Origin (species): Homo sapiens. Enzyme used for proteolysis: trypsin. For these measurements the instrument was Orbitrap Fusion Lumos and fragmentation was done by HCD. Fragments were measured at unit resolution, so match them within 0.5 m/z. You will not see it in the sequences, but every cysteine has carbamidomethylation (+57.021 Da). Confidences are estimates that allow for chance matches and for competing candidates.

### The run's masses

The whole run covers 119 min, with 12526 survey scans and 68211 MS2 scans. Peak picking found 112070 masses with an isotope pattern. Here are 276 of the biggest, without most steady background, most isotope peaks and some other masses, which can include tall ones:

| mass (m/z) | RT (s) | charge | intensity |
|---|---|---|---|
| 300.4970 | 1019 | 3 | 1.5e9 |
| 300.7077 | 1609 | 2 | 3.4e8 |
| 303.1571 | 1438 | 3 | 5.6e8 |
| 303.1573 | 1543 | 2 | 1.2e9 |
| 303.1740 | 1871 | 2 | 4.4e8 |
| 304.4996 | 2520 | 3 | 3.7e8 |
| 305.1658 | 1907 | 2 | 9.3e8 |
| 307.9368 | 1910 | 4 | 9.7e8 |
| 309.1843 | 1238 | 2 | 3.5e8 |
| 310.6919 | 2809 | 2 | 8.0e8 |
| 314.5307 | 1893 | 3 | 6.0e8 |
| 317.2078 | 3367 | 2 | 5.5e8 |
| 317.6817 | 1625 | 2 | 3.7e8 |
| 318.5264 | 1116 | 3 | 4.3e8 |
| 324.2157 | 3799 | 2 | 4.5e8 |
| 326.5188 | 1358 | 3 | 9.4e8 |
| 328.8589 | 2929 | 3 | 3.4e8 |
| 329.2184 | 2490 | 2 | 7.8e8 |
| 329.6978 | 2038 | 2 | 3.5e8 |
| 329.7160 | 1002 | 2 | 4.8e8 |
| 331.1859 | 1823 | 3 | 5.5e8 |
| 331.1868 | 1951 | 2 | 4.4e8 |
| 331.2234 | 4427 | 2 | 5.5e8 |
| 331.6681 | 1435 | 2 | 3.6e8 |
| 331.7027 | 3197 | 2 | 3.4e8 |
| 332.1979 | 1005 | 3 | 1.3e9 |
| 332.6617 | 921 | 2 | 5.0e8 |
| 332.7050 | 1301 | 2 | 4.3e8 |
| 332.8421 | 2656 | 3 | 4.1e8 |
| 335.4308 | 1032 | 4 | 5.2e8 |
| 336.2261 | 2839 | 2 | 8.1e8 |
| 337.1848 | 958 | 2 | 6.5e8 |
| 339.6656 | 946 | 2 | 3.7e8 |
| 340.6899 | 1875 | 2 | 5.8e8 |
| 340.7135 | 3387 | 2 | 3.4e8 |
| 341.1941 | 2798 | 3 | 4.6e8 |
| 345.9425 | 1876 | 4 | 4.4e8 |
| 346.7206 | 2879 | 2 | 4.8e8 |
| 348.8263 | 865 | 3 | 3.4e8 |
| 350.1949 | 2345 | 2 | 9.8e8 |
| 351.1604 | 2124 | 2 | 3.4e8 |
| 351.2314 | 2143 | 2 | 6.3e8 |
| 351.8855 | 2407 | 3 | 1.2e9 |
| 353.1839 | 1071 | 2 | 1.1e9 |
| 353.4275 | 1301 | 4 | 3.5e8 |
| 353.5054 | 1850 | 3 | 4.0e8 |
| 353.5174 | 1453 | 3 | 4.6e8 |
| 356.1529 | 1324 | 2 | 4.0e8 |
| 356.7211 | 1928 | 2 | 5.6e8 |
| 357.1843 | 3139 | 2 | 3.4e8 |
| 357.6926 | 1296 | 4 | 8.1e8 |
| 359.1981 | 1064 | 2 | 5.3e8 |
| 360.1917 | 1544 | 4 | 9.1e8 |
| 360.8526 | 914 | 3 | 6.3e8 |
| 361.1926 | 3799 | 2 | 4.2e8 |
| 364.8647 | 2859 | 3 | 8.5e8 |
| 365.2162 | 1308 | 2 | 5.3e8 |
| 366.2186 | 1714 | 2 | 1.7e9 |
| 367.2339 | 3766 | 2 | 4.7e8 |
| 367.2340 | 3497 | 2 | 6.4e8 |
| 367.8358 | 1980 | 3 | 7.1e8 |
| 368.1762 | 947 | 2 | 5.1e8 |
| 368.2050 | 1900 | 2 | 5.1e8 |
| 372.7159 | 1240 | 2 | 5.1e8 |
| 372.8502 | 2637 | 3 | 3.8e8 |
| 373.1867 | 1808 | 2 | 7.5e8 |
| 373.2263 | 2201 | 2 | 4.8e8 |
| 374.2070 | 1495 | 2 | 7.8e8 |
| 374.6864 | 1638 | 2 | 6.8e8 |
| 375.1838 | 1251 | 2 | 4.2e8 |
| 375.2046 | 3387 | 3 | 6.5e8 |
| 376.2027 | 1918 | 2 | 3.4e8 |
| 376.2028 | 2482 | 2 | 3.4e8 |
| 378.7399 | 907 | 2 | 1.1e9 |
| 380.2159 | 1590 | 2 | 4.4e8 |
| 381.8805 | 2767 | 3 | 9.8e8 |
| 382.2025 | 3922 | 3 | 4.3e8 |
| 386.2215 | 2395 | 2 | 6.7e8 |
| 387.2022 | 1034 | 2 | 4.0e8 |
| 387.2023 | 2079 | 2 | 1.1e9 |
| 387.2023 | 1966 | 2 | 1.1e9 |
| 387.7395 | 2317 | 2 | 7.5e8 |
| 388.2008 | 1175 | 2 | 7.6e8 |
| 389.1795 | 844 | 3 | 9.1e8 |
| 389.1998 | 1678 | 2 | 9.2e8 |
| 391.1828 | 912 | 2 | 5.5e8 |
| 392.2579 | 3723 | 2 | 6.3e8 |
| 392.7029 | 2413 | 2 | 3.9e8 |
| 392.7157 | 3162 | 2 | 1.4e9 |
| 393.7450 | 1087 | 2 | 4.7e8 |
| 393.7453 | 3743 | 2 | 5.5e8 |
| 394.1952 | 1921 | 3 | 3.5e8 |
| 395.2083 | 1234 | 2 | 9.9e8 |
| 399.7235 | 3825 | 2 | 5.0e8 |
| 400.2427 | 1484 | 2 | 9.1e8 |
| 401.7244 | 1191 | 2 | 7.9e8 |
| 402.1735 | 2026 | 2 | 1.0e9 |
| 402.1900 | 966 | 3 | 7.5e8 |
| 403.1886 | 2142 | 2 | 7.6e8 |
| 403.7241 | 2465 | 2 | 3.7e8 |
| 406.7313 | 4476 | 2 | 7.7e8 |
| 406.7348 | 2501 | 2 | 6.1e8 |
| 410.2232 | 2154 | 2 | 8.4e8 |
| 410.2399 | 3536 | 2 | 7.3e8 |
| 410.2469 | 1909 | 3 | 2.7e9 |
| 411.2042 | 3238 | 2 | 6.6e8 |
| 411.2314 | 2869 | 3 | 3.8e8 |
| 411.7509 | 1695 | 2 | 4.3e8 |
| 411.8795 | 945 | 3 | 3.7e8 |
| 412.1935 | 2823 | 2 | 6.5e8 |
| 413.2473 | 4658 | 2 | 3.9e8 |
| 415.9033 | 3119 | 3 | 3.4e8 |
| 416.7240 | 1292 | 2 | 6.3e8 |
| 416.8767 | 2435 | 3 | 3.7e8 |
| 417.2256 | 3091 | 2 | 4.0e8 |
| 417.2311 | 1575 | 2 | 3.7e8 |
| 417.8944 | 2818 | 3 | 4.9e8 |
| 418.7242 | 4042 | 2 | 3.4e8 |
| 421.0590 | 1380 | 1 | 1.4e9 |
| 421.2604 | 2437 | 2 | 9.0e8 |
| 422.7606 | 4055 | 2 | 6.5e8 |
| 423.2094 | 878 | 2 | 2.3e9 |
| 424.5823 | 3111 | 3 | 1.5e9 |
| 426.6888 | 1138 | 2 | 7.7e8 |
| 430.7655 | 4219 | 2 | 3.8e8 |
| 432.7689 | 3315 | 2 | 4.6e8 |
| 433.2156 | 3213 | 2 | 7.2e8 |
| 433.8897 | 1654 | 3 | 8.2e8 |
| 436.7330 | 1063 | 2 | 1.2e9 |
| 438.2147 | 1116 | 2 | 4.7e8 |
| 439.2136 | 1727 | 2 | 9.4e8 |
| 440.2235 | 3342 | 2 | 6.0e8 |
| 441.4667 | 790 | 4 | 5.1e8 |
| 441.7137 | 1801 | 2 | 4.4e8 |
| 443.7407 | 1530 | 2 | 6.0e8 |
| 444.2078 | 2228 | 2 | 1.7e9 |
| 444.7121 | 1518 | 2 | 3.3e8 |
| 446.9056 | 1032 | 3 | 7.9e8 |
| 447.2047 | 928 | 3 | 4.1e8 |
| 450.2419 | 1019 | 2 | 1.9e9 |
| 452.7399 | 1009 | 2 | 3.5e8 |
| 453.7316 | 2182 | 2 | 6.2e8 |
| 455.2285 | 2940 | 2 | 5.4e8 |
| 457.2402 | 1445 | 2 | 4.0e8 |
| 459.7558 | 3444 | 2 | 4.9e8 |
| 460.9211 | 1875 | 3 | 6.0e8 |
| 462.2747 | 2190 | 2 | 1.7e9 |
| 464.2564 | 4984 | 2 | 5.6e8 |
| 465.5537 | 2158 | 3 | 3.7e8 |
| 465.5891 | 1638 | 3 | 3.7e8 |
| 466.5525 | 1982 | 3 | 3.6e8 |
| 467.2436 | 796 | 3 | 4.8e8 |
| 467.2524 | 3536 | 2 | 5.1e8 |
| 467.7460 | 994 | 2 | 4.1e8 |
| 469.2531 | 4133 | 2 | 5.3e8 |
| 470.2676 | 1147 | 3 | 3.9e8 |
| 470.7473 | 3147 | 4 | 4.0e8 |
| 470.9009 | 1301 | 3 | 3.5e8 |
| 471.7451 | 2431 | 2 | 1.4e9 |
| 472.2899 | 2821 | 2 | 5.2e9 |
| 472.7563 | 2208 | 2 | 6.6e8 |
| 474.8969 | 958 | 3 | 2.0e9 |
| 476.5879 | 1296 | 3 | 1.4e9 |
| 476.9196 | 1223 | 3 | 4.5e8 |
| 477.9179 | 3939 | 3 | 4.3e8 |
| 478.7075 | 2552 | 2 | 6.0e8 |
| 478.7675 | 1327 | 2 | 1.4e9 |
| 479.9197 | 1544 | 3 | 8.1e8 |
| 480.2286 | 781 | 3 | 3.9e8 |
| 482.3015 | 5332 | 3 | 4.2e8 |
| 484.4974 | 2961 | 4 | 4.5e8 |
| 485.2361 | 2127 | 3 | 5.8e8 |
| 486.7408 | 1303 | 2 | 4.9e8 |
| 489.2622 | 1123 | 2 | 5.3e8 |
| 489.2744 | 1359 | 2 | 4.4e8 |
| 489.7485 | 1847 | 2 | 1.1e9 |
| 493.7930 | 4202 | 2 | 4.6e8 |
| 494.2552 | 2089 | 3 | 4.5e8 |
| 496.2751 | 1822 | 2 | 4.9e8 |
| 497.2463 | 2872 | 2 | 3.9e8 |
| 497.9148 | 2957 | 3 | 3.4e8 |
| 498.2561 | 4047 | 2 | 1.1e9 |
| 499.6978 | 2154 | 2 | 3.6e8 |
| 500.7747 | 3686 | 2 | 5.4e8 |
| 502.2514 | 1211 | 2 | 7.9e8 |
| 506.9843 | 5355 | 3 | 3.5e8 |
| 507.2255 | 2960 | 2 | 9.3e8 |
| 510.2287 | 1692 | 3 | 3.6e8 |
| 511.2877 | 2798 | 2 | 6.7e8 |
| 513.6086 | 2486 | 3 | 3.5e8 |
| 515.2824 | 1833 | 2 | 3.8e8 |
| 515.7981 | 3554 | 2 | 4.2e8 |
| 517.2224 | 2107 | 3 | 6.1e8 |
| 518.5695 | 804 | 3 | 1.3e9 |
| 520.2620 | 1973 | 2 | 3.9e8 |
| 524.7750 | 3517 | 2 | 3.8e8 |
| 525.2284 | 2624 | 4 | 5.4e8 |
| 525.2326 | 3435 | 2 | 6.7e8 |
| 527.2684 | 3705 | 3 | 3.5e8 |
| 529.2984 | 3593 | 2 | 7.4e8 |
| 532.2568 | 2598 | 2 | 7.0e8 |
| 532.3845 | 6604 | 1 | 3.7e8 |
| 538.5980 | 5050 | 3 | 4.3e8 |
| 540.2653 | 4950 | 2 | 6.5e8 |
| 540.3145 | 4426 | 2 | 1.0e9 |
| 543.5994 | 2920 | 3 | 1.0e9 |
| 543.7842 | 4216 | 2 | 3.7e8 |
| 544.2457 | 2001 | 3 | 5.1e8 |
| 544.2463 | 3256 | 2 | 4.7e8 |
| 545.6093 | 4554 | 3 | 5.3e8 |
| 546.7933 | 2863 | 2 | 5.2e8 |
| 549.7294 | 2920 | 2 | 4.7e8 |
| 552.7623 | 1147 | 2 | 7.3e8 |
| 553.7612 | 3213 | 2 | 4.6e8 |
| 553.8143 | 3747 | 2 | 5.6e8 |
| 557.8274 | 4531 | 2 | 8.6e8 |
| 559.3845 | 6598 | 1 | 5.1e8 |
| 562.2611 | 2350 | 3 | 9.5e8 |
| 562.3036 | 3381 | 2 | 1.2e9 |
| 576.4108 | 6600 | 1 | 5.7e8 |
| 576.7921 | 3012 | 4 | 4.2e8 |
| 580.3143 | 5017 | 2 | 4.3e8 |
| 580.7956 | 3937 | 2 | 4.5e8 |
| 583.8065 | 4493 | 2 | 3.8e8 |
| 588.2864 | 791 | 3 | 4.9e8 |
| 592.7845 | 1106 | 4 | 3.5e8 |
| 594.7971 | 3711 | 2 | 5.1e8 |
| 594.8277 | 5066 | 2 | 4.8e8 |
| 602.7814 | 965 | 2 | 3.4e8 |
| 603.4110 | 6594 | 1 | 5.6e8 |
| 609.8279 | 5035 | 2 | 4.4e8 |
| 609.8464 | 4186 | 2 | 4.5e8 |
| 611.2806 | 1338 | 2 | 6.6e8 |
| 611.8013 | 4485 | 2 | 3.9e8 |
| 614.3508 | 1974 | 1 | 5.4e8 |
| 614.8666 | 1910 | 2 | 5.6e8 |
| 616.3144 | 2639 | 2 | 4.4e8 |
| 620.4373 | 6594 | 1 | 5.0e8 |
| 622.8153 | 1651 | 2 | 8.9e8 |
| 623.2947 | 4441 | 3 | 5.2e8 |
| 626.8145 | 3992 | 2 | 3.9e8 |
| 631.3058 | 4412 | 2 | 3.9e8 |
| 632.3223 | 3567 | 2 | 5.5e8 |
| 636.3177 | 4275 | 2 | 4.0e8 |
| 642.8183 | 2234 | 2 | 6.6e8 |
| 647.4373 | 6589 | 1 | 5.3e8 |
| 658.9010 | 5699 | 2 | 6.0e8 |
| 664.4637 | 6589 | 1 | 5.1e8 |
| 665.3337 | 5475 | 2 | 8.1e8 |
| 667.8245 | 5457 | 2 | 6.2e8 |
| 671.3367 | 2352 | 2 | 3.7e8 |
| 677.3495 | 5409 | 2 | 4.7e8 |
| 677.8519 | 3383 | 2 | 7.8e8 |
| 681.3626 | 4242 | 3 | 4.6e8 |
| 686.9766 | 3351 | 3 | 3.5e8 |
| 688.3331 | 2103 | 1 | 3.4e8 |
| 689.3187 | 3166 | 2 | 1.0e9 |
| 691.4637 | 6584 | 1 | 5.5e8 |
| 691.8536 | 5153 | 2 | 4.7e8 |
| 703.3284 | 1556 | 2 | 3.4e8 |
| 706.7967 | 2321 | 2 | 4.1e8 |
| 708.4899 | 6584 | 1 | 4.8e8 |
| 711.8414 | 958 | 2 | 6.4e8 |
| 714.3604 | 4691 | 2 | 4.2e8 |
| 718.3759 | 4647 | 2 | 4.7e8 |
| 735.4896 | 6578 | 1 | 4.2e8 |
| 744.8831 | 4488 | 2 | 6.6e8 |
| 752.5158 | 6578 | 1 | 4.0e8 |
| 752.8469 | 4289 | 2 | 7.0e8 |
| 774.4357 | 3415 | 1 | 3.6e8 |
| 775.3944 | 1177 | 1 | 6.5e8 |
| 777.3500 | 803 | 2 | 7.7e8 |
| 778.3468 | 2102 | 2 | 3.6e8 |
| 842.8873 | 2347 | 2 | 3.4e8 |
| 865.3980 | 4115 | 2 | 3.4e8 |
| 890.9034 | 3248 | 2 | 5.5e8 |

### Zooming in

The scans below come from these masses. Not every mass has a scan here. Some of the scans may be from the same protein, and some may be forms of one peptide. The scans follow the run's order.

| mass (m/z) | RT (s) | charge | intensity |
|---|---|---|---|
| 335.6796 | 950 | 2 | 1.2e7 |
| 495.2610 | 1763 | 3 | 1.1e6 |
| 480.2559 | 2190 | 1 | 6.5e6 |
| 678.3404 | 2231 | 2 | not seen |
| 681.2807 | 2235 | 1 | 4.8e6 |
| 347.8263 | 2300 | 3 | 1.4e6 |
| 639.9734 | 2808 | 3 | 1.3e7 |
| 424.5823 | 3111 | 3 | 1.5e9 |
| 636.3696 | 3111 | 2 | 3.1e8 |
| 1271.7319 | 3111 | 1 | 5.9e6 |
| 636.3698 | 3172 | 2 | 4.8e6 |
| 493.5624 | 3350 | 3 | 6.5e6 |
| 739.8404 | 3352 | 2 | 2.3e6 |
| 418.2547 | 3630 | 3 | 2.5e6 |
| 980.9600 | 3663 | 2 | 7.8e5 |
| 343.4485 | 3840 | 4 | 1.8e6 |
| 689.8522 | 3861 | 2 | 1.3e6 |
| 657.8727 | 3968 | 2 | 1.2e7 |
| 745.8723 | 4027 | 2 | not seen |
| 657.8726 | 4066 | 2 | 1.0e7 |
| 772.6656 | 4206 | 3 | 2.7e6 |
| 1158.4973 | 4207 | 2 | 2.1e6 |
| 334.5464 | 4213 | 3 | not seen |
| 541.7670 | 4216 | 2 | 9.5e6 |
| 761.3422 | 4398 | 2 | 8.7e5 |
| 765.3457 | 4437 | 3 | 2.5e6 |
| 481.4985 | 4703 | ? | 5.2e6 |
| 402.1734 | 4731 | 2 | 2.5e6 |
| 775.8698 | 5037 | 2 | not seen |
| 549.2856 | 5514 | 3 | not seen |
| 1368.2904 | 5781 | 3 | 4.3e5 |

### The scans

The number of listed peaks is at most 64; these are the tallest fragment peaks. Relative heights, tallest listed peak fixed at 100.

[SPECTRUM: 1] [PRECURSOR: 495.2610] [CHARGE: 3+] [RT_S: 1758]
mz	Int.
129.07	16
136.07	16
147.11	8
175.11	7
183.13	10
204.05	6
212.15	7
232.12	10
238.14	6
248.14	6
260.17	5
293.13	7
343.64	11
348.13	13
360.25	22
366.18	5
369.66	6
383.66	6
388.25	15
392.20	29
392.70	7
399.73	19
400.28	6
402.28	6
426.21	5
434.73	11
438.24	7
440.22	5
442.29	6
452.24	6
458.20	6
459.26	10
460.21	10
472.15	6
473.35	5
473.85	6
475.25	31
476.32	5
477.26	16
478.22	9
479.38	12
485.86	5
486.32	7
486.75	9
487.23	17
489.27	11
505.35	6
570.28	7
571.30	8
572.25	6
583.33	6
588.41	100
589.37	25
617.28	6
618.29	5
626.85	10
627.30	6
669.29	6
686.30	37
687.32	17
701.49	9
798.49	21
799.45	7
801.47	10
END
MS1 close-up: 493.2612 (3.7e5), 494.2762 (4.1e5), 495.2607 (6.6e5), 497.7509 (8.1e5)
Peak identities: 129.07 [y1-H2O]; 147.11 [y1]; 204.05 [a2]; 232.12 [b2]; 343.64 [b6^2]; 360.25 [y3]; 392.20 [b7^2]; 399.73 [y7^2]; 475.25 [y4 or b4]; 489.27 [prec-H2O^3]; 571.30 [y5-NH3]; 588.41 [y5]; 589.37 [y5 M+1]; 626.85 [y11^2]; 686.30 [b6]; 687.32 [b6 M+1]; 701.49 [y6]; 798.49 [y7]; 799.45 [y7 M+1]
Candidates:
  ACKDPNPIIDGRK 0.99

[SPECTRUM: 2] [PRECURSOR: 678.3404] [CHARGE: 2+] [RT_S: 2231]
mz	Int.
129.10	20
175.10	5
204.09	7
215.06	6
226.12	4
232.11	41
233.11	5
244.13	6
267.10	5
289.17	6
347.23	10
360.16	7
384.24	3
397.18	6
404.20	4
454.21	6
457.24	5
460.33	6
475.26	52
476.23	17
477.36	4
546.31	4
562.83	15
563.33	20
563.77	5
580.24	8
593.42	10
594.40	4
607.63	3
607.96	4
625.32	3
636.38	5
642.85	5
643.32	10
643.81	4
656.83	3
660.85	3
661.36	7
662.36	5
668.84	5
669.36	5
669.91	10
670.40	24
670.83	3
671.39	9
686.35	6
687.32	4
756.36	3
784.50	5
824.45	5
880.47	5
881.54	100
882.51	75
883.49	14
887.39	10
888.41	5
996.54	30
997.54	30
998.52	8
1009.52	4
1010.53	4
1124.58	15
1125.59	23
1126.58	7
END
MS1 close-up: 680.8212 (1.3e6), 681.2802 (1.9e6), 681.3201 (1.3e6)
Compared with scan 1, this peptide measures about 128.09 Da lighter. The peaks in common include that scan's b6. Moved by the same mass: scan 1's y5 to 460.33 (y4 here), y7 to 670.40 (y6 here).
Peak identities: 175.10 [y1]; 204.09 [a2]; 232.11 [b2 or y2]; 347.23 [y3]; 360.16 [b3]; 457.24 [b4-H2O]; 460.33 [y4]; 475.26 [b4]; 476.23 [b4 M+1]; 562.83 [y10^2 or b10^2]; 643.32 [y11^2]; 670.40 [y6]; 686.35 [b6]; 784.50 [y7]; 881.54 [y8]; 996.54 [y9]; 1009.52 [b9]; 1124.58 [b10 or y10]
Candidates:
  ACKDPNPIIDGR 0.99

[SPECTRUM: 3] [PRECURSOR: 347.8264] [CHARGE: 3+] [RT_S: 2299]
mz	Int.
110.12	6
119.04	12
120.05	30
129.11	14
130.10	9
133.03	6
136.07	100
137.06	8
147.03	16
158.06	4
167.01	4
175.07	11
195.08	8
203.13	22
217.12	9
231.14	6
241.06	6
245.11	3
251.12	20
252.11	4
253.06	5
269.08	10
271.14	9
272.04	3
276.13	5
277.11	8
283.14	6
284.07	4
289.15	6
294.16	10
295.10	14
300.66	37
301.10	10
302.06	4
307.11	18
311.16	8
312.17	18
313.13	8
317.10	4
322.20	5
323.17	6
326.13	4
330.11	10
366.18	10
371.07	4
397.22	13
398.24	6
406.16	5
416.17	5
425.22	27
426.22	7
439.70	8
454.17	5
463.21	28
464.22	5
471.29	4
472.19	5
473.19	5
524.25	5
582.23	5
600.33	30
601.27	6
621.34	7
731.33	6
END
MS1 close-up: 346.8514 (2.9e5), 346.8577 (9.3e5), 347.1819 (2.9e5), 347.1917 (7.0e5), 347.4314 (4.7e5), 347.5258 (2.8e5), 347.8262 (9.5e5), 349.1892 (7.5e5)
Peak identities: 110.12 [immonium H]; 120.05 [immonium F]; 129.11 [y1-H2O]; 136.07 [immonium Y]; 147.03 [y1]; 283.14 [a2]; 289.15 [y2-H2O]; 300.66 [y5^2]; 307.11 [y2]; 311.16 [b2]; 366.18 [y6^2]; 406.16 [y3]; 463.21 [y4]; 464.22 [y4 M+1]; 600.33 [y5]; 601.27 [y5 M+1]; 731.33 [y6]
Candidates:
  YFMHGVCK 0.99

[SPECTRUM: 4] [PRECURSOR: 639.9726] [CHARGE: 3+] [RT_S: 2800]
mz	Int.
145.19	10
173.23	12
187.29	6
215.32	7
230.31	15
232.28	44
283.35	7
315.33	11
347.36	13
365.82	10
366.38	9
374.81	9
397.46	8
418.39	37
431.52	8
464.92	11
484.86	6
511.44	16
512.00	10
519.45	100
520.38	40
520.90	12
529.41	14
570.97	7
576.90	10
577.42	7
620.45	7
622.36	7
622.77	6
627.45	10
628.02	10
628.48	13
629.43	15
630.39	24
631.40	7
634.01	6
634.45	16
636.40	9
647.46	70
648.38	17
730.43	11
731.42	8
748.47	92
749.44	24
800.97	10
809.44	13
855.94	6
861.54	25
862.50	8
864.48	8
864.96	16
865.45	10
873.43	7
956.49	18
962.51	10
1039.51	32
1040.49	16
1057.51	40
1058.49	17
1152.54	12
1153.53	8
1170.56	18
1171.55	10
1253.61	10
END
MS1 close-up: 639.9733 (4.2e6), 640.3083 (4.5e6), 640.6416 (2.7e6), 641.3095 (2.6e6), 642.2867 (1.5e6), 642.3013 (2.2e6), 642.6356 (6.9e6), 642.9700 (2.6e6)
Peak identities: 145.19 [a2]; 173.23 [b2]; 232.28 [y2]; 283.35 [b3-H2O]; 347.36 [y3]; 374.81 [y7^2]; 418.39 [y4]; 431.52 [y8^2]; 519.45 [y5]; 520.38 [y5 M+1]; 529.41 [b9^2 or a5]; 576.90 [b10-H2O^2 or y15-H2O^3]; 627.45 [b11-H2O^2]; 629.43 [y6-H2O]; 630.39 [y6-NH3]; 631.40 [y6-NH3 M+1]; 634.45 [prec-H2O^3]; 636.40 [b11^2]; 647.46 [y6]; 648.38 [y6 M+1]; 730.43 [y7-H2O]; 748.47 [y7]; 749.44 [y7 M+1]; 809.44 [b7]; 861.54 [y8]; 862.50 [y8 M+1]; 873.43 [y15^2]; 956.49 [b8]; 962.51 [y9]; 1057.51 [b9]; 1058.49 [b9 M+1]; 1170.56 [b10]; 1171.55 [b10 M+1]
Candidates:
  ATQQQHDFTLTQTADGR 0.99

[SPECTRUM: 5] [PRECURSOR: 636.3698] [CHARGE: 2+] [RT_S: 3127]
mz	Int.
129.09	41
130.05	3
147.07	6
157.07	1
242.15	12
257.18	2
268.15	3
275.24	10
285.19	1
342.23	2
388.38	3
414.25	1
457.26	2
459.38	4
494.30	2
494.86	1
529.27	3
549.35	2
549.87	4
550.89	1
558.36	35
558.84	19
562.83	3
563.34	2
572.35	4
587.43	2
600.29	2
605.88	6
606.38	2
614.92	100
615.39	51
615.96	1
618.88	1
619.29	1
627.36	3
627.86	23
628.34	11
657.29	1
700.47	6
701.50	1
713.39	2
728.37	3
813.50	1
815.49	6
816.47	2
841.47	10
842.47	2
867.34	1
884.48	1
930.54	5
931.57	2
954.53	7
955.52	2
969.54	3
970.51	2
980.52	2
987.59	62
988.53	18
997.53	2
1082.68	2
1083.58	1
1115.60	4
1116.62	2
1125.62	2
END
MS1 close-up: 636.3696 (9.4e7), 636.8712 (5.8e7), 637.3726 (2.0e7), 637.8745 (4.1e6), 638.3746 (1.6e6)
Peak identities: 129.09 [y1-H2O]; 147.07 [y1]; 242.15 [b2]; 275.24 [y2]; 388.38 [y3]; 457.26 [b4]; 459.38 [y4]; 572.35 [b5]; 587.43 [y5]; 627.36 [prec-H2O^2]; 628.34 [prec-NH3^2]; 700.47 [y6]; 701.50 [y6 M+1]; 813.50 [b7]; 815.49 [y7]; 816.47 [y7 M+1]; 884.48 [b8]; 969.54 [a9]; 997.53 [b9]; 1125.62 [b10]
Candidates:
  IQSQDIKALQK 0.90

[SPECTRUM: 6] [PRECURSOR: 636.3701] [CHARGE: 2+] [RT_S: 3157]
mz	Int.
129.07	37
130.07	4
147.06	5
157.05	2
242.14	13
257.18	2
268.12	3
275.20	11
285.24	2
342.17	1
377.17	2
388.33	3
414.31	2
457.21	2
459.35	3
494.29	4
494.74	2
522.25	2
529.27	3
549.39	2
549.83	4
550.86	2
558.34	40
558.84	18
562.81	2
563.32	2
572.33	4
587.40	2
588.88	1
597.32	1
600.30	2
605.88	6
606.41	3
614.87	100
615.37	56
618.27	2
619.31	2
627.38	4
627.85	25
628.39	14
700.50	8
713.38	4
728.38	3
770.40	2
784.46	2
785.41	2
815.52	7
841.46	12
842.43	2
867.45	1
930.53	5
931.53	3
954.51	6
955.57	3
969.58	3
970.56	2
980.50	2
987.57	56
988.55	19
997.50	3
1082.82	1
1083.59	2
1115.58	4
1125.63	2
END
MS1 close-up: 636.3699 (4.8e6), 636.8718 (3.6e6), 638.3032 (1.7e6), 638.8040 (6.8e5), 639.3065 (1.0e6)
The same precursor as scan 5. Shared peaks include scan 5's b9, b10, y1, y2, y3, y4, y6 and y7.
Peak identities: 129.07 [y1-H2O]; 147.06 [y1]; 242.14 [b2]; 275.20 [y2]; 388.33 [y3]; 457.21 [b4]; 459.35 [y4]; 572.33 [b5]; 627.38 [prec-H2O^2]; 700.50 [y6]; 815.52 [y7]; 969.58 [a9]; 997.50 [b9]; 1125.63 [b10]
Candidates:
  IQSQDIKALQK 0.90

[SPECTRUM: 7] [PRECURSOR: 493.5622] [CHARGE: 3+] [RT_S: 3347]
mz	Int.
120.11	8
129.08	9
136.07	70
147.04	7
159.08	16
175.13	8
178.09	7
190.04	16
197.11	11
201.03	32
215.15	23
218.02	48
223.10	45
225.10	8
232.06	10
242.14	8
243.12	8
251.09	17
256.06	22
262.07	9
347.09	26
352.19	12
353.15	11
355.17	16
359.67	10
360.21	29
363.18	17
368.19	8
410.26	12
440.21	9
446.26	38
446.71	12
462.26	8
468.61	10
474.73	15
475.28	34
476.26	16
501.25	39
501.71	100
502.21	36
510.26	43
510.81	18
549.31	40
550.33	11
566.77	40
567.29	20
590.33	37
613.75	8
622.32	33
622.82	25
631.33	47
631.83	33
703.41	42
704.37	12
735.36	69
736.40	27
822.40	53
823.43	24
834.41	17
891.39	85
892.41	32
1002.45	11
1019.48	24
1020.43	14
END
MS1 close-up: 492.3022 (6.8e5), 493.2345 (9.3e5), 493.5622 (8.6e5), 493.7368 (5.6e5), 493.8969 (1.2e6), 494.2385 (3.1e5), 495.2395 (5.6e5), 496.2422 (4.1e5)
Peak identities: 175.13 [y1]; 190.04 [a2]; 215.15 [y2-NH3]; 218.02 [b2]; 232.06 [y2]; 347.09 [b3]; 352.19 [y6^2]; 360.21 [y3]; 446.26 [y8^2]; 474.73 [y12^3]; 475.28 [y4]; 510.26 [y9^2]; 566.77 [y10^2]; 590.33 [y5]; 631.33 [y11^2]; 703.41 [y6]; 704.37 [y6 M+1]; 834.41 [y7]; 891.39 [y8]; 892.41 [y8 M+1]; 1002.45 [y9-NH3]; 1019.48 [y9]; 1020.43 [y9 M+1]
Candidates:
  GCEIQGMLDDKGR 0.99

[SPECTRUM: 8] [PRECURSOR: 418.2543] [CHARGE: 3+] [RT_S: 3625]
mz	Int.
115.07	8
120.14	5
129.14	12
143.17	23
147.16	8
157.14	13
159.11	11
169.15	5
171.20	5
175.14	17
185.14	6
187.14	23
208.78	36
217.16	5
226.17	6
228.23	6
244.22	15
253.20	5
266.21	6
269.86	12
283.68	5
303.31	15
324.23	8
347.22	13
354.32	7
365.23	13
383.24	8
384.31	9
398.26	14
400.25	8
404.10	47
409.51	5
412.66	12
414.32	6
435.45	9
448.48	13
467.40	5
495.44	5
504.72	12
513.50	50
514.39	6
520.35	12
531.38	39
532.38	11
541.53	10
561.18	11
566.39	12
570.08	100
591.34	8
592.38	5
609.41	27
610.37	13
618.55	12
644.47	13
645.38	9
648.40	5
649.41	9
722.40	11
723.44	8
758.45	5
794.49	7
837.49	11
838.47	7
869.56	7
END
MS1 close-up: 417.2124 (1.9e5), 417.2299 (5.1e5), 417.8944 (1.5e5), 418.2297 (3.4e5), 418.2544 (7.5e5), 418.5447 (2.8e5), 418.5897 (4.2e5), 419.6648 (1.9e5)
Peak identities: 115.07 [b1]; 157.14 [y1-H2O]; 175.14 [y1]; 208.78 [y3^2]; 228.23 [b2]; 266.21 [y4^2]; 303.31 [y2]; 384.31 [b3]; 435.45 [y7^2]; 513.50 [y8^2]; 531.38 [y4]; 532.38 [y4 M+1]; 570.08 [y9^2]; 591.34 [b5-H2O]; 609.41 [b5]; 610.37 [b5 M+1]; 644.47 [y5]; 722.40 [b6]; 837.49 [b7]; 838.47 [b7 M+1]; 869.56 [y7]
Candidates:
  (carb)-AIRPQIDLKR 0.85
  something unlisted 0.15

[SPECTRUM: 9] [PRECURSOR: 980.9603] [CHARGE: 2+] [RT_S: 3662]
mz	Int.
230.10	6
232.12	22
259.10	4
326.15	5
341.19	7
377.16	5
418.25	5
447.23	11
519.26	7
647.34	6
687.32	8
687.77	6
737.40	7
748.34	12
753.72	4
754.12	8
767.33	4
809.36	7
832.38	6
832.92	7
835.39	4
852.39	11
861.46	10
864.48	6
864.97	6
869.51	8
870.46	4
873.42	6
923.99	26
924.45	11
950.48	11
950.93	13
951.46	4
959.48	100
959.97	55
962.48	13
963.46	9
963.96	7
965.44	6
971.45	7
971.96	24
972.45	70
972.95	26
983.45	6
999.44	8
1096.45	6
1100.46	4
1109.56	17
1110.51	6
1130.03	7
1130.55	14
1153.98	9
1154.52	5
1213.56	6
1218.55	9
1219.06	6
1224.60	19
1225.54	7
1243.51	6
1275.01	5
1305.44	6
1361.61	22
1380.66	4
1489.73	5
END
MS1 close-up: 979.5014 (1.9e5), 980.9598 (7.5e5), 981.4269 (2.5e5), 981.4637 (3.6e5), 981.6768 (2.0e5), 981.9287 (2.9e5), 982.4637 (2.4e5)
Against scan 4, this peptide measures about 43.01 Da heavier. The peaks in common include that scan's y2, y4, y5, y6, y7, y8, y9 and y15^2. Shifted by that mass: scan 4's b7 to 852.39, b8 to 999.44, b9 to 1100.46, b10 to 1213.56.
Peak identities: 232.12 [y2]; 326.15 [b3-H2O]; 418.25 [y4]; 519.26 [y5]; 647.34 [y6]; 737.40 [b6]; 748.34 [y7]; 809.36 [y14^2]; 835.39 [b7-NH3]; 852.39 [b7]; 861.46 [y8]; 873.42 [y15^2]; 923.99 [y16^2]; 962.48 [y9]; 963.46 [y9 M+1]; 971.45 [a8]; 972.45 [prec-H2O^2]; 999.44 [b8]; 1100.46 [b9]; 1109.56 [y10]; 1110.51 [y10 M+1]; 1213.56 [b10]; 1224.60 [y11]; 1225.54 [y11 M+1]; 1361.61 [y12]; 1489.73 [y13]
Candidates:
  (carb)-ATQQQHDFTLTQTADGR 0.75
  something unlisted 0.25

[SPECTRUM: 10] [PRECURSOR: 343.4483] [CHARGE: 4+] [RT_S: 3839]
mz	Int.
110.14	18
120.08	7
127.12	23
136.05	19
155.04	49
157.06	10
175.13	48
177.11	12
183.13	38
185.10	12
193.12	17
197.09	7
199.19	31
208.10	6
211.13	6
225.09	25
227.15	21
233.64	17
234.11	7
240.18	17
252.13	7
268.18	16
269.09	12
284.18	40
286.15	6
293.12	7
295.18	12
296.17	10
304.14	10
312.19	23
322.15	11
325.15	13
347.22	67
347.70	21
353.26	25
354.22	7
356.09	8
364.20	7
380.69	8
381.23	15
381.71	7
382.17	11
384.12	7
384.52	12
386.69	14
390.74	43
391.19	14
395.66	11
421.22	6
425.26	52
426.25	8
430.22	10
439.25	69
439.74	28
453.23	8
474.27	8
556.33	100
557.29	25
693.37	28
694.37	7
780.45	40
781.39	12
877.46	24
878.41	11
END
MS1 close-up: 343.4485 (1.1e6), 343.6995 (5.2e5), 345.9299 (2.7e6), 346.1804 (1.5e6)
Peak identities: 110.14 [immonium H]; 157.06 [y1-H2O or y2^2]; 175.13 [y1]; 199.19 [a2]; 227.15 [b2]; 284.18 [b3]; 293.12 [y7^3]; 295.18 [y2-NH3]; 312.19 [y2]; 347.22 [y5^2]; 353.26 [a4]; 381.23 [b4]; 390.74 [y6^2]; 425.26 [y3]; 426.25 [y3 M+1]; 439.25 [y7^2]; 556.33 [y4]; 557.29 [y4 M+1]; 693.37 [y5]; 694.37 [y5 M+1]; 780.45 [y6]; 781.39 [y6 M+1]; 877.46 [y7]; 878.41 [y7 M+1]
Candidates:
  ILGPIPSHMIHR 0.99

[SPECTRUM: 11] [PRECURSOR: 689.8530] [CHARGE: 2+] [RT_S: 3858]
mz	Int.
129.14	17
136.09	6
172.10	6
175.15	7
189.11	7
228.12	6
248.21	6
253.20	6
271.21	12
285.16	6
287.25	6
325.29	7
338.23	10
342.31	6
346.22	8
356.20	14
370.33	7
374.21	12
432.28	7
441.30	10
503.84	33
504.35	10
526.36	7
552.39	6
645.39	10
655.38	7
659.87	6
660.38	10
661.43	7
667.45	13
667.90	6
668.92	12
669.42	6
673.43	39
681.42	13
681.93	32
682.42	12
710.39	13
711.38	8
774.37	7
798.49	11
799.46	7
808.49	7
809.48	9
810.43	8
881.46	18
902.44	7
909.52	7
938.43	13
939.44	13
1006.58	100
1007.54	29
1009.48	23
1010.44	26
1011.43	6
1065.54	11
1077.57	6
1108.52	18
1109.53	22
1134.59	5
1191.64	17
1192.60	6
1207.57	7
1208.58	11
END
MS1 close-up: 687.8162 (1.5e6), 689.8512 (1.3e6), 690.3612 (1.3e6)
Peak identities: 136.09 [immonium Y]; 172.10 [b1]; 175.15 [y1]; 253.20 [b2-H2O]; 271.21 [b2]; 342.31 [a3]; 370.33 [b3]; 432.28 [y3]; 441.30 [b4]; 552.39 [b5-H2O]; 669.42 [b6]; 710.39 [y5]; 711.38 [y5 M+1]; 809.48 [y6]; 938.43 [y7]; 1009.48 [y8]; 1108.52 [y9]; 1207.57 [y10]
Candidates:
  (carb)-KVVAEVYDQER 0.60
  K(carb)VVAEVYDQER 0.25
  something unlisted 0.15
Positional isomers that this scan does not fully resolve.

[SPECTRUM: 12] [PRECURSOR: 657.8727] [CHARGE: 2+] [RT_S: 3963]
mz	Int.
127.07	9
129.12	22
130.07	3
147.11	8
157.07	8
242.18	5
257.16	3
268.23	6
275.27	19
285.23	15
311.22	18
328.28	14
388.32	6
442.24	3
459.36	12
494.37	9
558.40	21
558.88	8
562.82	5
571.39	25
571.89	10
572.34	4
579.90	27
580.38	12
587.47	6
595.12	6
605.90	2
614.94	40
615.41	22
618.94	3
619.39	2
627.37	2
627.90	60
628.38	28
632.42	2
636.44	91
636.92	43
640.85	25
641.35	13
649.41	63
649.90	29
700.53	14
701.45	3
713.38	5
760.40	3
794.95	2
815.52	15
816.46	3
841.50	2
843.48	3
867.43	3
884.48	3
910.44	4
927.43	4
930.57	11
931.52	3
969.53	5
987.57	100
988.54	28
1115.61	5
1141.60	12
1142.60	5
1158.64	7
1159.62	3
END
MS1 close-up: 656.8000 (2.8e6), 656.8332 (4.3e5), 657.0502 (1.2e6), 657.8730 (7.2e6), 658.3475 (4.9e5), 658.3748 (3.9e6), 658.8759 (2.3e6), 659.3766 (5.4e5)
Against scan 6, the neutral mass is about 43.01 Da heavier. Recurring here: scan 6's y1, y2, y3, y4, y6 and y7. Shifted by that mass: that scan's b2 to 285.23, b5 to 615.41.
Peak identities: 129.12 [a1 or y1-H2O]; 147.11 [y1]; 157.07 [b1]; 268.23 [b2-NH3]; 275.27 [y2]; 285.23 [b2]; 388.32 [y3]; 442.24 [y4-NH3]; 459.36 [y4]; 579.90 [y10^2]; 587.47 [y5]; 615.41 [b5]; 700.53 [y6]; 701.45 [y6 M+1]; 815.52 [y7]; 816.46 [y7 M+1]; 910.44 [b8-NH3]; 927.43 [b8]; 1141.60 [y10-NH3]; 1142.60 [y10-NH3 M+1]; 1158.64 [y10]; 1159.62 [y10 M+1]
Candidates:
  (carb)-IQSQDIKALQK 0.90

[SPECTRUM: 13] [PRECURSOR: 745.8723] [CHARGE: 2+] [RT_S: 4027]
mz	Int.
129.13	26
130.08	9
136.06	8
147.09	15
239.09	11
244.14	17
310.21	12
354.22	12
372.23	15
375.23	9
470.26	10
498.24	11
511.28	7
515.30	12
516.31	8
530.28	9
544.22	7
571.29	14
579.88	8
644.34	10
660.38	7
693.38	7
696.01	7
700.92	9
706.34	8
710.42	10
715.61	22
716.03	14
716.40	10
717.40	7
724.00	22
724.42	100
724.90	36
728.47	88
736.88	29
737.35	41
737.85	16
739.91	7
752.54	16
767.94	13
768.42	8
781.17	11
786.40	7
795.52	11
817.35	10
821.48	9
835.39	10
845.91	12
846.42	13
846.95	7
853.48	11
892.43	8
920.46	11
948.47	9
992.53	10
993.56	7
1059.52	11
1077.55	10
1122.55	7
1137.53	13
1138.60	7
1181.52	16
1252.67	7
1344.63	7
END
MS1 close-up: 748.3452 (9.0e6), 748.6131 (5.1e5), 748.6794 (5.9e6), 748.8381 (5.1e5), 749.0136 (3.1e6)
Peak identities: 129.13 [y1-H2O]; 136.06 [immonium Y]; 147.09 [y1]; 310.21 [y2]; 354.22 [b3]; 470.26 [y3]; 511.28 [b9^2]; 571.29 [y4]; 693.38 [b6]; 696.01 [y11^2]; 737.35 [prec-H2O^2]; 821.48 [b7]; 920.46 [b8]; 1137.53 [y9]; 1138.60 [y9 M+1]; 1181.52 [b10]; 1344.63 [b11]
Candidates:
  (carb)-GPRPLEQVTCYK 0.30
  something unlisted 0.70

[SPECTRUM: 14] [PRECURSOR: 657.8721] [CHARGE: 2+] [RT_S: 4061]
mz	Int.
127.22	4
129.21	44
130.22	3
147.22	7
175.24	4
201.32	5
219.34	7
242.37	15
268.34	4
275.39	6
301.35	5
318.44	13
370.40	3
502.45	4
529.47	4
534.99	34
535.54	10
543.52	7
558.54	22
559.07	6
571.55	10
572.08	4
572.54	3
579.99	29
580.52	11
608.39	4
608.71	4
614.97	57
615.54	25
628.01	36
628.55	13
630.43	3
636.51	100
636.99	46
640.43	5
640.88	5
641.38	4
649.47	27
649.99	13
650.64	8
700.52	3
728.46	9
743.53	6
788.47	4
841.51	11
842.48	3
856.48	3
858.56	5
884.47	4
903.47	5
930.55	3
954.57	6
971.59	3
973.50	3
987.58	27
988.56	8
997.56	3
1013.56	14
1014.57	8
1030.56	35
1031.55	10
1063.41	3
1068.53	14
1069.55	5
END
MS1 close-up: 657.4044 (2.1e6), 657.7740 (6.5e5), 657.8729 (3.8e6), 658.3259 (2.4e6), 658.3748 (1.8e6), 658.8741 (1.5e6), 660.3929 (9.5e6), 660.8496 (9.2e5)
Peak identities: no ion series assigned
Candidates: no confident match

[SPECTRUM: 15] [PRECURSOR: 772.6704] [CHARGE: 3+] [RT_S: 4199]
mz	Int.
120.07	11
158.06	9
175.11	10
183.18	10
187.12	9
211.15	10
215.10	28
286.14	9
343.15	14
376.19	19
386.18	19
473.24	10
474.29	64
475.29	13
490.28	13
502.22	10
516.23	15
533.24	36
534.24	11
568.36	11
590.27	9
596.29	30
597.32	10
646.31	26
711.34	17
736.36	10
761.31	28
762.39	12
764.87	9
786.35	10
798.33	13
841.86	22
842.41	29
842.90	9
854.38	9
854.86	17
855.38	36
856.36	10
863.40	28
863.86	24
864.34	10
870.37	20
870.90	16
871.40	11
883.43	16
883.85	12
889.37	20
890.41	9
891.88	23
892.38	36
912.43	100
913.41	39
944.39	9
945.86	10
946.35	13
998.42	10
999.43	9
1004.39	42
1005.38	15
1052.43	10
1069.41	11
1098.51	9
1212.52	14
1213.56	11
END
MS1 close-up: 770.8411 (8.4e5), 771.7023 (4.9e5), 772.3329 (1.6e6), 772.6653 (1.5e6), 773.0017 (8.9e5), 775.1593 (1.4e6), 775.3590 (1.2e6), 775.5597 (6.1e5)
Peak identities: 158.06 [y1-NH3]; 175.11 [y1]; 187.12 [a2]; 215.10 [b2]; 474.29 [y4]; 475.29 [y4 M+1]; 646.31 [y6]; 761.31 [y7]; 762.39 [y7 M+1]; 855.38 [b16-H2O^2]; 863.40 [b8-NH3]; 889.37 [y8]; 890.41 [y8 M+1]; 946.35 [y17^2]; 1004.39 [y9]; 1005.38 [y9 M+1]; 1098.51 [b10]
Candidates:
  LTPLPEDNSMN(deam)VDQDGDPSDR 0.60
  LTPLPEDN(deam)SMNVDQDGDPSDR 0.30
Positional isomers that this scan does not fully resolve.

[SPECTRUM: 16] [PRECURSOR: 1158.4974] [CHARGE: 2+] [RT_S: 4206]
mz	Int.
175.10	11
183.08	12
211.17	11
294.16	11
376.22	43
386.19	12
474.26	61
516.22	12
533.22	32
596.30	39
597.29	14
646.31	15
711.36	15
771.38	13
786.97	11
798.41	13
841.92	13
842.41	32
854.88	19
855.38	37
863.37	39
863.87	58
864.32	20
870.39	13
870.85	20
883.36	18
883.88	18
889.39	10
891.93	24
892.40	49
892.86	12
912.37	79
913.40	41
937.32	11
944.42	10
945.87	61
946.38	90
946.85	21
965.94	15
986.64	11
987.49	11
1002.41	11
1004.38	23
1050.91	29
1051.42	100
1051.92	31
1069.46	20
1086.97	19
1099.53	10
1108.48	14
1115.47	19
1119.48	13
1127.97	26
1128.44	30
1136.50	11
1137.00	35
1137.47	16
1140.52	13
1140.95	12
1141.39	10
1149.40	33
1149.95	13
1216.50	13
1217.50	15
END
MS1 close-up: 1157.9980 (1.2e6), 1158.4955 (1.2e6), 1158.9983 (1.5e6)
Peak identities: 175.10 [y1]; 294.16 [b3-H2O]; 474.26 [y4]; 646.31 [y6]; 863.37 [b8-H2O]; 889.39 [y8]; 946.38 [y17^2]; 1004.38 [y9]; 1051.42 [y19^2]; 1099.53 [b10]; 1149.40 [prec-H2O^2]; 1217.50 [y11]
Candidates:
  LTPLPEDN(deam)SMNVDQDGDPSDR 0.75
  something unlisted 0.25

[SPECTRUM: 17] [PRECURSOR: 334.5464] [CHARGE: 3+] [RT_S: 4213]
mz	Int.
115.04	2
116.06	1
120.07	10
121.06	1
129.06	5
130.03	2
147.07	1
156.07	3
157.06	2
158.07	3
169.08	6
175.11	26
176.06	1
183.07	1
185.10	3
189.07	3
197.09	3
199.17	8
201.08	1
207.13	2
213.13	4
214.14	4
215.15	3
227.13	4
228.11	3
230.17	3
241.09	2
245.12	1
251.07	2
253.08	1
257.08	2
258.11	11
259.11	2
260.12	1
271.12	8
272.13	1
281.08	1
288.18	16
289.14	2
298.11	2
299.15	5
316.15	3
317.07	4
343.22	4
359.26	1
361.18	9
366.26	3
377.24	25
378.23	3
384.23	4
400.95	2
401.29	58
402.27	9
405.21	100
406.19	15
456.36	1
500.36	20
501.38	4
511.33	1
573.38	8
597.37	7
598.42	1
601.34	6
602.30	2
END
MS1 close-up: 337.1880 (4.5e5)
Peak identities: 120.07 [immonium F]; 129.06 [a1]; 158.07 [y1-NH3]; 175.11 [y1]; 230.17 [a2]; 258.11 [b2]; 271.12 [y2-NH3]; 288.18 [y2]; 299.15 [y5^2]; 377.24 [a3]; 384.23 [y3-NH3]; 401.29 [y3]; 402.27 [y3 M+1]; 405.21 [b3]; 406.19 [b3 M+1]; 500.36 [y4]; 501.38 [y4 M+1]; 573.38 [a5]; 597.37 [y5]; 598.42 [y5 M+1]; 601.34 [b5]; 602.30 [b5 M+1]
Candidates:
  RTFPVLLR 0.99

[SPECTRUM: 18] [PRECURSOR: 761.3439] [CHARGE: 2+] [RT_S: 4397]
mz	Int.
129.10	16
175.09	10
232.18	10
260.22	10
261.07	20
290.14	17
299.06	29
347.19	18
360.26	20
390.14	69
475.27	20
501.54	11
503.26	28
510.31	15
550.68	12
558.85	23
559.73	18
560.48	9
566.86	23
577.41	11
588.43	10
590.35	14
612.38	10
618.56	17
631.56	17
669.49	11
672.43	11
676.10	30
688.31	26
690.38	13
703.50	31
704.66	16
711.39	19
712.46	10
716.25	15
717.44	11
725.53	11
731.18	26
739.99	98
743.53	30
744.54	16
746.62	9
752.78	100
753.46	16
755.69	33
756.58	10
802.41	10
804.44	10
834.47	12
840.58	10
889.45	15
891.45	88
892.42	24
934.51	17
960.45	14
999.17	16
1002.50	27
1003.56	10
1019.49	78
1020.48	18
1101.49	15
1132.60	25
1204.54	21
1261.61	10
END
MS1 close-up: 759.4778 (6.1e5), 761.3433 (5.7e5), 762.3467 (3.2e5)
Against scan 7, the neutral mass is about 43.01 Da heavier. The peaks in common include scan 7's y5, y6, y7, y8, y9, y9^2, y10^2 and y11^2. Shifted by that mass: that scan's b2 to 261.07, b3 to 390.14.
Peak identities: 175.09 [y1]; 232.18 [y2]; 261.07 [b2]; 360.26 [y3]; 390.14 [b3]; 475.27 [y4]; 503.26 [b4]; 510.31 [y9^2]; 566.86 [y10^2]; 590.35 [y5]; 631.56 [y11^2]; 688.31 [b6]; 703.50 [y6]; 704.66 [y6 M+1]; 711.39 [y12^2]; 752.78 [prec-H2O^2]; 834.47 [y7]; 891.45 [y8]; 892.42 [y8 M+1]; 1002.50 [y9-NH3]; 1003.56 [y9-NH3 M+1]; 1019.49 [y9]; 1020.48 [y9 M+1]; 1132.60 [y10]; 1261.61 [y11]
Candidates:
  (carb)-GCEIQGMLDDKGR 0.90

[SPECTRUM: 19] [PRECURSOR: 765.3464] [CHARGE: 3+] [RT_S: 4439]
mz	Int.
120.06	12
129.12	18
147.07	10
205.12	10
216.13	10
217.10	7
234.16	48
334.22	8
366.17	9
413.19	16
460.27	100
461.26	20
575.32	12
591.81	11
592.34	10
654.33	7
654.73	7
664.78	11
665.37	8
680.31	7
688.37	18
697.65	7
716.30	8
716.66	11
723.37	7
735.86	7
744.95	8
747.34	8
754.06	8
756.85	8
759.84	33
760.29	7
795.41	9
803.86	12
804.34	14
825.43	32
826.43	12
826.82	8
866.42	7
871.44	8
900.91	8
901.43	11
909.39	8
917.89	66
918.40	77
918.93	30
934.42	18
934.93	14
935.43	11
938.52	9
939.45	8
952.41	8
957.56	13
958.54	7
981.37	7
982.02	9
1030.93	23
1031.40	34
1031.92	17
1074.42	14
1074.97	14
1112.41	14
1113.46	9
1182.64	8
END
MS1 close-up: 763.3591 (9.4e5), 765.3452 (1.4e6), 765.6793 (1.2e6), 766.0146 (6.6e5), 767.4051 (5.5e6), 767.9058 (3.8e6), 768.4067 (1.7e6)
Peak identities: 120.06 [immonium F]; 129.12 [y1-H2O]; 147.07 [y1]; 205.12 [b2]; 216.13 [y2-H2O]; 234.16 [y2]; 334.22 [b3]; 413.19 [y7^2]; 460.27 [y4]; 461.26 [y4 M+1]; 575.32 [y5]; 591.81 [y10^2]; 654.33 [y16^3]; 688.37 [y6]; 697.65 [y17^3]; 716.66 [y18^3 or b18^3]; 804.34 [b13^2]; 825.43 [y7]; 826.43 [y7 M+1]; 901.43 [y15^2]; 909.39 [b15-NH3^2 or b15-H2O^2]; 918.40 [b15^2]; 934.42 [b8-H2O]; 938.52 [y8]; 952.41 [b8]; 957.56 [b16-H2O^2]; 1031.40 [b17^2]; 1074.42 [b18^2 or y18^2]; 1112.41 [b9]; 1113.46 [b9 M+1]; 1182.64 [y10]
Candidates:
  FGECSNKECPFLHIDPESK 0.99

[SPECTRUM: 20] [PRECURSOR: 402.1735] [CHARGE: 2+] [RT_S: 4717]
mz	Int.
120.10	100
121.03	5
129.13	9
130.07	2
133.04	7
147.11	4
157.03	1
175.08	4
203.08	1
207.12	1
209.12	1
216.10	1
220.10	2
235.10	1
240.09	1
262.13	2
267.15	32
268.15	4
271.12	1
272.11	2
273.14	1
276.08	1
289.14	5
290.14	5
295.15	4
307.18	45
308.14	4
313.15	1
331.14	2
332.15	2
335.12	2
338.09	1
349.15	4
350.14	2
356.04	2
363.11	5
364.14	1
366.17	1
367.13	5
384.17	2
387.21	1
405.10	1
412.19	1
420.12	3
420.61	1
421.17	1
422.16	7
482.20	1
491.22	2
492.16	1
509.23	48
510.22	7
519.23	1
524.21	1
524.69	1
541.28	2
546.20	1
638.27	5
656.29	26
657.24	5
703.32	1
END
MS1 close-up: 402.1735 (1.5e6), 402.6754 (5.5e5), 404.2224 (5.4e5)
Peak identities: no ion series assigned
Candidates: unassigned

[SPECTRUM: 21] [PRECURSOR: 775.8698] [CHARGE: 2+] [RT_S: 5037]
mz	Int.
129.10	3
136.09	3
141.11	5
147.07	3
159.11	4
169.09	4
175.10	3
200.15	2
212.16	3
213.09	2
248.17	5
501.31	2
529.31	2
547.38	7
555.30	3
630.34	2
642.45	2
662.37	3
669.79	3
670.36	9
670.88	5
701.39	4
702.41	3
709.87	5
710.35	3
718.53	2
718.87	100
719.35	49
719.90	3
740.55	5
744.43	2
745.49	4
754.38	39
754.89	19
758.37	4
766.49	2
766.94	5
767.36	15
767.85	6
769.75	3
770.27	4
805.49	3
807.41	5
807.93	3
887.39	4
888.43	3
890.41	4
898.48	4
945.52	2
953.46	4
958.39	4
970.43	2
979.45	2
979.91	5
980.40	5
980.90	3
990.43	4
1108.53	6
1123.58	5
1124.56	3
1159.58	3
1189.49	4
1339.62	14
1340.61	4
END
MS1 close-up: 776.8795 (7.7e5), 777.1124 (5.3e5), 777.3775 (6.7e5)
Peak identities: 129.10 [y1-H2O]; 136.09 [immonium Y]; 147.07 [y1]; 159.11 [immonium W]; 212.16 [b2]; 248.17 [y2]; 529.31 [y4-H2O]; 547.38 [y4]; 662.37 [y5]; 670.36 [y10^2]; 718.87 [y11^2]; 953.46 [y7]; 1339.62 [y10]; 1340.61 [y10 M+1]
Candidates:
  (carb)-APPCEYKDWLTK 0.40
  something unlisted 0.60

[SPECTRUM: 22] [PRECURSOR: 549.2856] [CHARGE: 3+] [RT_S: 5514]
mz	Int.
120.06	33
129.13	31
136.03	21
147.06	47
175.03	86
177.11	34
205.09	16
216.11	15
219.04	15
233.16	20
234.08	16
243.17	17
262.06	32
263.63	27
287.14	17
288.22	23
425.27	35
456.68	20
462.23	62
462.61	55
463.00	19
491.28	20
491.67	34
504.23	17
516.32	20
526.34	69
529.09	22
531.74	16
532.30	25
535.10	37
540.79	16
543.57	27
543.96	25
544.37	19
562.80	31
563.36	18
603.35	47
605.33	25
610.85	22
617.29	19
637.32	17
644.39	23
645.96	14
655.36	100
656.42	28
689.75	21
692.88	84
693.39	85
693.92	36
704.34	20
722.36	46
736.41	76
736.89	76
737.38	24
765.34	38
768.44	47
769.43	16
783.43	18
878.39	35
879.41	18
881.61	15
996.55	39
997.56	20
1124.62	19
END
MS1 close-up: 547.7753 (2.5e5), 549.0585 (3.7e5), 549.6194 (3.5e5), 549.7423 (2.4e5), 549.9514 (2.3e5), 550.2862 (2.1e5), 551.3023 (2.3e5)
Peak identities: 136.03 [immonium Y]; 147.06 [a1]; 175.03 [b1 or y1]; 262.06 [b2]; 263.63 [y4^2]; 288.22 [y2]; 425.27 [y3]; 462.23 [y11^3]; 491.28 [y12^3 or b12^3]; 504.23 [b4-H2O]; 526.34 [y4]; 543.57 [prec-H2O^3]; 562.80 [y9^2]; 637.32 [y5-H2O]; 644.39 [y10^2]; 655.36 [y5]; 656.42 [y5 M+1]; 692.88 [y11^2]; 736.41 [y12^2 or b12^2]; 765.34 [b6]; 768.44 [y6]; 769.43 [y6 M+1]; 878.39 [b7]; 879.41 [b7 M+1]; 881.61 [y7]; 996.55 [y8]; 997.56 [y8 M+1]; 1124.62 [y9]
Candidates:
  (carb)-MSPYKDILETHLR 0.85
  something unlisted 0.15

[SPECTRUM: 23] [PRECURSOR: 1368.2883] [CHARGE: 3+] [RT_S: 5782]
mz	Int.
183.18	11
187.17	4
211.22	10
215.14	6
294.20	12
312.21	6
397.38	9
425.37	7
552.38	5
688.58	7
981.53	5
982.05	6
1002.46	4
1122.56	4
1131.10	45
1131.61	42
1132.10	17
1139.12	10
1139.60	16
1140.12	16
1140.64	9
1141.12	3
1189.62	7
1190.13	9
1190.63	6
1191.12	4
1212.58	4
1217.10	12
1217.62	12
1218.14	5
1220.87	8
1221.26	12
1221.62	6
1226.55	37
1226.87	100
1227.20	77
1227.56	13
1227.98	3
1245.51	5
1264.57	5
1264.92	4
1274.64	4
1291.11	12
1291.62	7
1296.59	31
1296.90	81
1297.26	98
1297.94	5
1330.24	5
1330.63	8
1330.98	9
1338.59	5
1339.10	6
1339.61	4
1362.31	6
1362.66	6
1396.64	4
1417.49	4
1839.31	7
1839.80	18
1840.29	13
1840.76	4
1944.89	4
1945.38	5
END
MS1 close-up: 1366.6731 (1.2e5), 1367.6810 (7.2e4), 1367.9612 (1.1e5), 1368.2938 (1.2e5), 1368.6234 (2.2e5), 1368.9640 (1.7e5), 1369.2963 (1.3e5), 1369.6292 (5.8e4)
Peak identities: 187.17 [a2]; 215.14 [b2]; 294.20 [b3-H2O]; 312.21 [b3]; 425.37 [b4]; 688.58 [y6]; 981.53 [y16^2]; 1002.46 [y26^3]; 1131.10 [y19^2]; 1189.62 [y10]; 1212.58 [b11]; 1217.10 [y21^2]; 1220.87 [y32-H2O^3]; 1226.87 [y32^3]; 1264.57 [y33^3]; 1274.64 [y22^2]; 1291.11 [y34-H2O^3]; 1297.26 [y34^3]; 1330.24 [y23-H2O^2]; 1330.98 [y35^3 or y23-NH3^2]; 1339.10 [y23^2]; 1362.31 [prec-H2O^3]; 1396.64 [y24^2]; 1839.80 [y32^2]
Candidates:
  LTPLPEDNSMNVDQ(deam)DGDPSDRMEVQEQEEDISSLIR 0.35
  LTPLPEDNSMNVDQDGDPSDRMEVQEQEEDISSLIR picked at isotope +1 0.30
  LTPLPEDNSMNVDQDGDPSDRMEVQEQ(deam)EEDISSLIR 0.05
  LTPLPEDNSMNVDQDGDPSDRMEVQ(deam)EQEEDISSLIR 0.05
  something unlisted 0.25

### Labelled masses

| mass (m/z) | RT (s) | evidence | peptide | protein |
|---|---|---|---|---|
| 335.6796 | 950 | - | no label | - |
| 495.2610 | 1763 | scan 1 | ACKDPNPIIDGRK | RBM24 (or a close relative) |
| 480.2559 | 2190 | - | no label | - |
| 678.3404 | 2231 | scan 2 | ACKDPNPIIDGR | RBM24 (or a close relative) |
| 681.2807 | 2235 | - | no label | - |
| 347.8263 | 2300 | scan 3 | YFMHGVCK | MKRN1 |
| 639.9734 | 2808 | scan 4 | ATQQQHDFTLTQTADGR | PRKDC |
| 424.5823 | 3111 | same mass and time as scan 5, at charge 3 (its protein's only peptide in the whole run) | IQSQDIKALQK | POU5F1 (rests on one peptide) |
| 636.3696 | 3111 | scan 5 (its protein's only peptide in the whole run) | IQSQDIKALQK | POU5F1 (rests on one peptide) |
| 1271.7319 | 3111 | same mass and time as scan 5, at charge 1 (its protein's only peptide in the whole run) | IQSQDIKALQK | POU5F1 (rests on one peptide) |
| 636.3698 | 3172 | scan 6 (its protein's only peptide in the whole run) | IQSQDIKALQK | POU5F1 (rests on one peptide) |
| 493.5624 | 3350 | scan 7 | GCEIQGMLDDKGR | AQR |
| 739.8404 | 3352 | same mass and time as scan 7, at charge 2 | GCEIQGMLDDKGR | AQR |
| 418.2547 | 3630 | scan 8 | (carb)-AIRPQIDLKR | PRKDC |
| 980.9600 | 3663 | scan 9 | (carb)-ATQQQHDFTLTQTADGR (uncertain) | PRKDC, if the peptide is right |
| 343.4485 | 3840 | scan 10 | ILGPIPSHMIHR | CLK3 |
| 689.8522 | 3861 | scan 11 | (carb)-KVVAEVYDQER (site uncertain) | PUF60 |
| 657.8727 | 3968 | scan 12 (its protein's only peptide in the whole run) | (carb)-IQSQDIKALQK | POU5F1 (rests on one peptide) |
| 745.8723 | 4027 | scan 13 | (carb)-GPRPLEQVTCYK (only a guess) | CPSF4, if the peptide is right |
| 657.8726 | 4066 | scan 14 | no label | - |
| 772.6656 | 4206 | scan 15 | LTPLPEDNSMN(deam)VDQDGDPSDR (site uncertain) | PRKDC |
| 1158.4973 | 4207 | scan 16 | LTPLPEDN(deam)SMNVDQDGDPSDR (uncertain) | PRKDC, if the peptide is right |
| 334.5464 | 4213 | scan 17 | RTFPVLLR | PRKDC |
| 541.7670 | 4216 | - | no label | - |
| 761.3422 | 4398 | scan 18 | (carb)-GCEIQGMLDDKGR | AQR |
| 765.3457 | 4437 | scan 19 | FGECSNKECPFLHIDPESK | CPSF4 |
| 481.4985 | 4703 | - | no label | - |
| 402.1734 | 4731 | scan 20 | no label | - |
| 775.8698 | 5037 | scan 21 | (carb)-APPCEYKDWLTK (only a guess) | PRKDC, if the peptide is right |
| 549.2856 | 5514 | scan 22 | (carb)-MSPYKDILETHLR | PRKDC |
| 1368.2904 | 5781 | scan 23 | LTPLPEDNSMNVDQ(deam)DGDPSDRMEVQEQEEDISSLIR (only a guess) | PRKDC, if the peptide is right |

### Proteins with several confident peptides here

- Scans 1 and 2: 2 peptides of RNA-binding protein 24 (RBM24, Q9BX46). These scans cover residues 68-80 of its 236 residues. Each could also come from a close relative.
- Scans 4, 8, 15, 17 and 22: 5 peptides of DNA-dependent protein kinase catalytic subunit (PRKDC, P78527). These scans cover residues 255-264, 964-971, 1408-1420, 2637-2653 and 3197-3217 of its 4128 residues. Scans 9, 16, 21 and 23 may belong here too.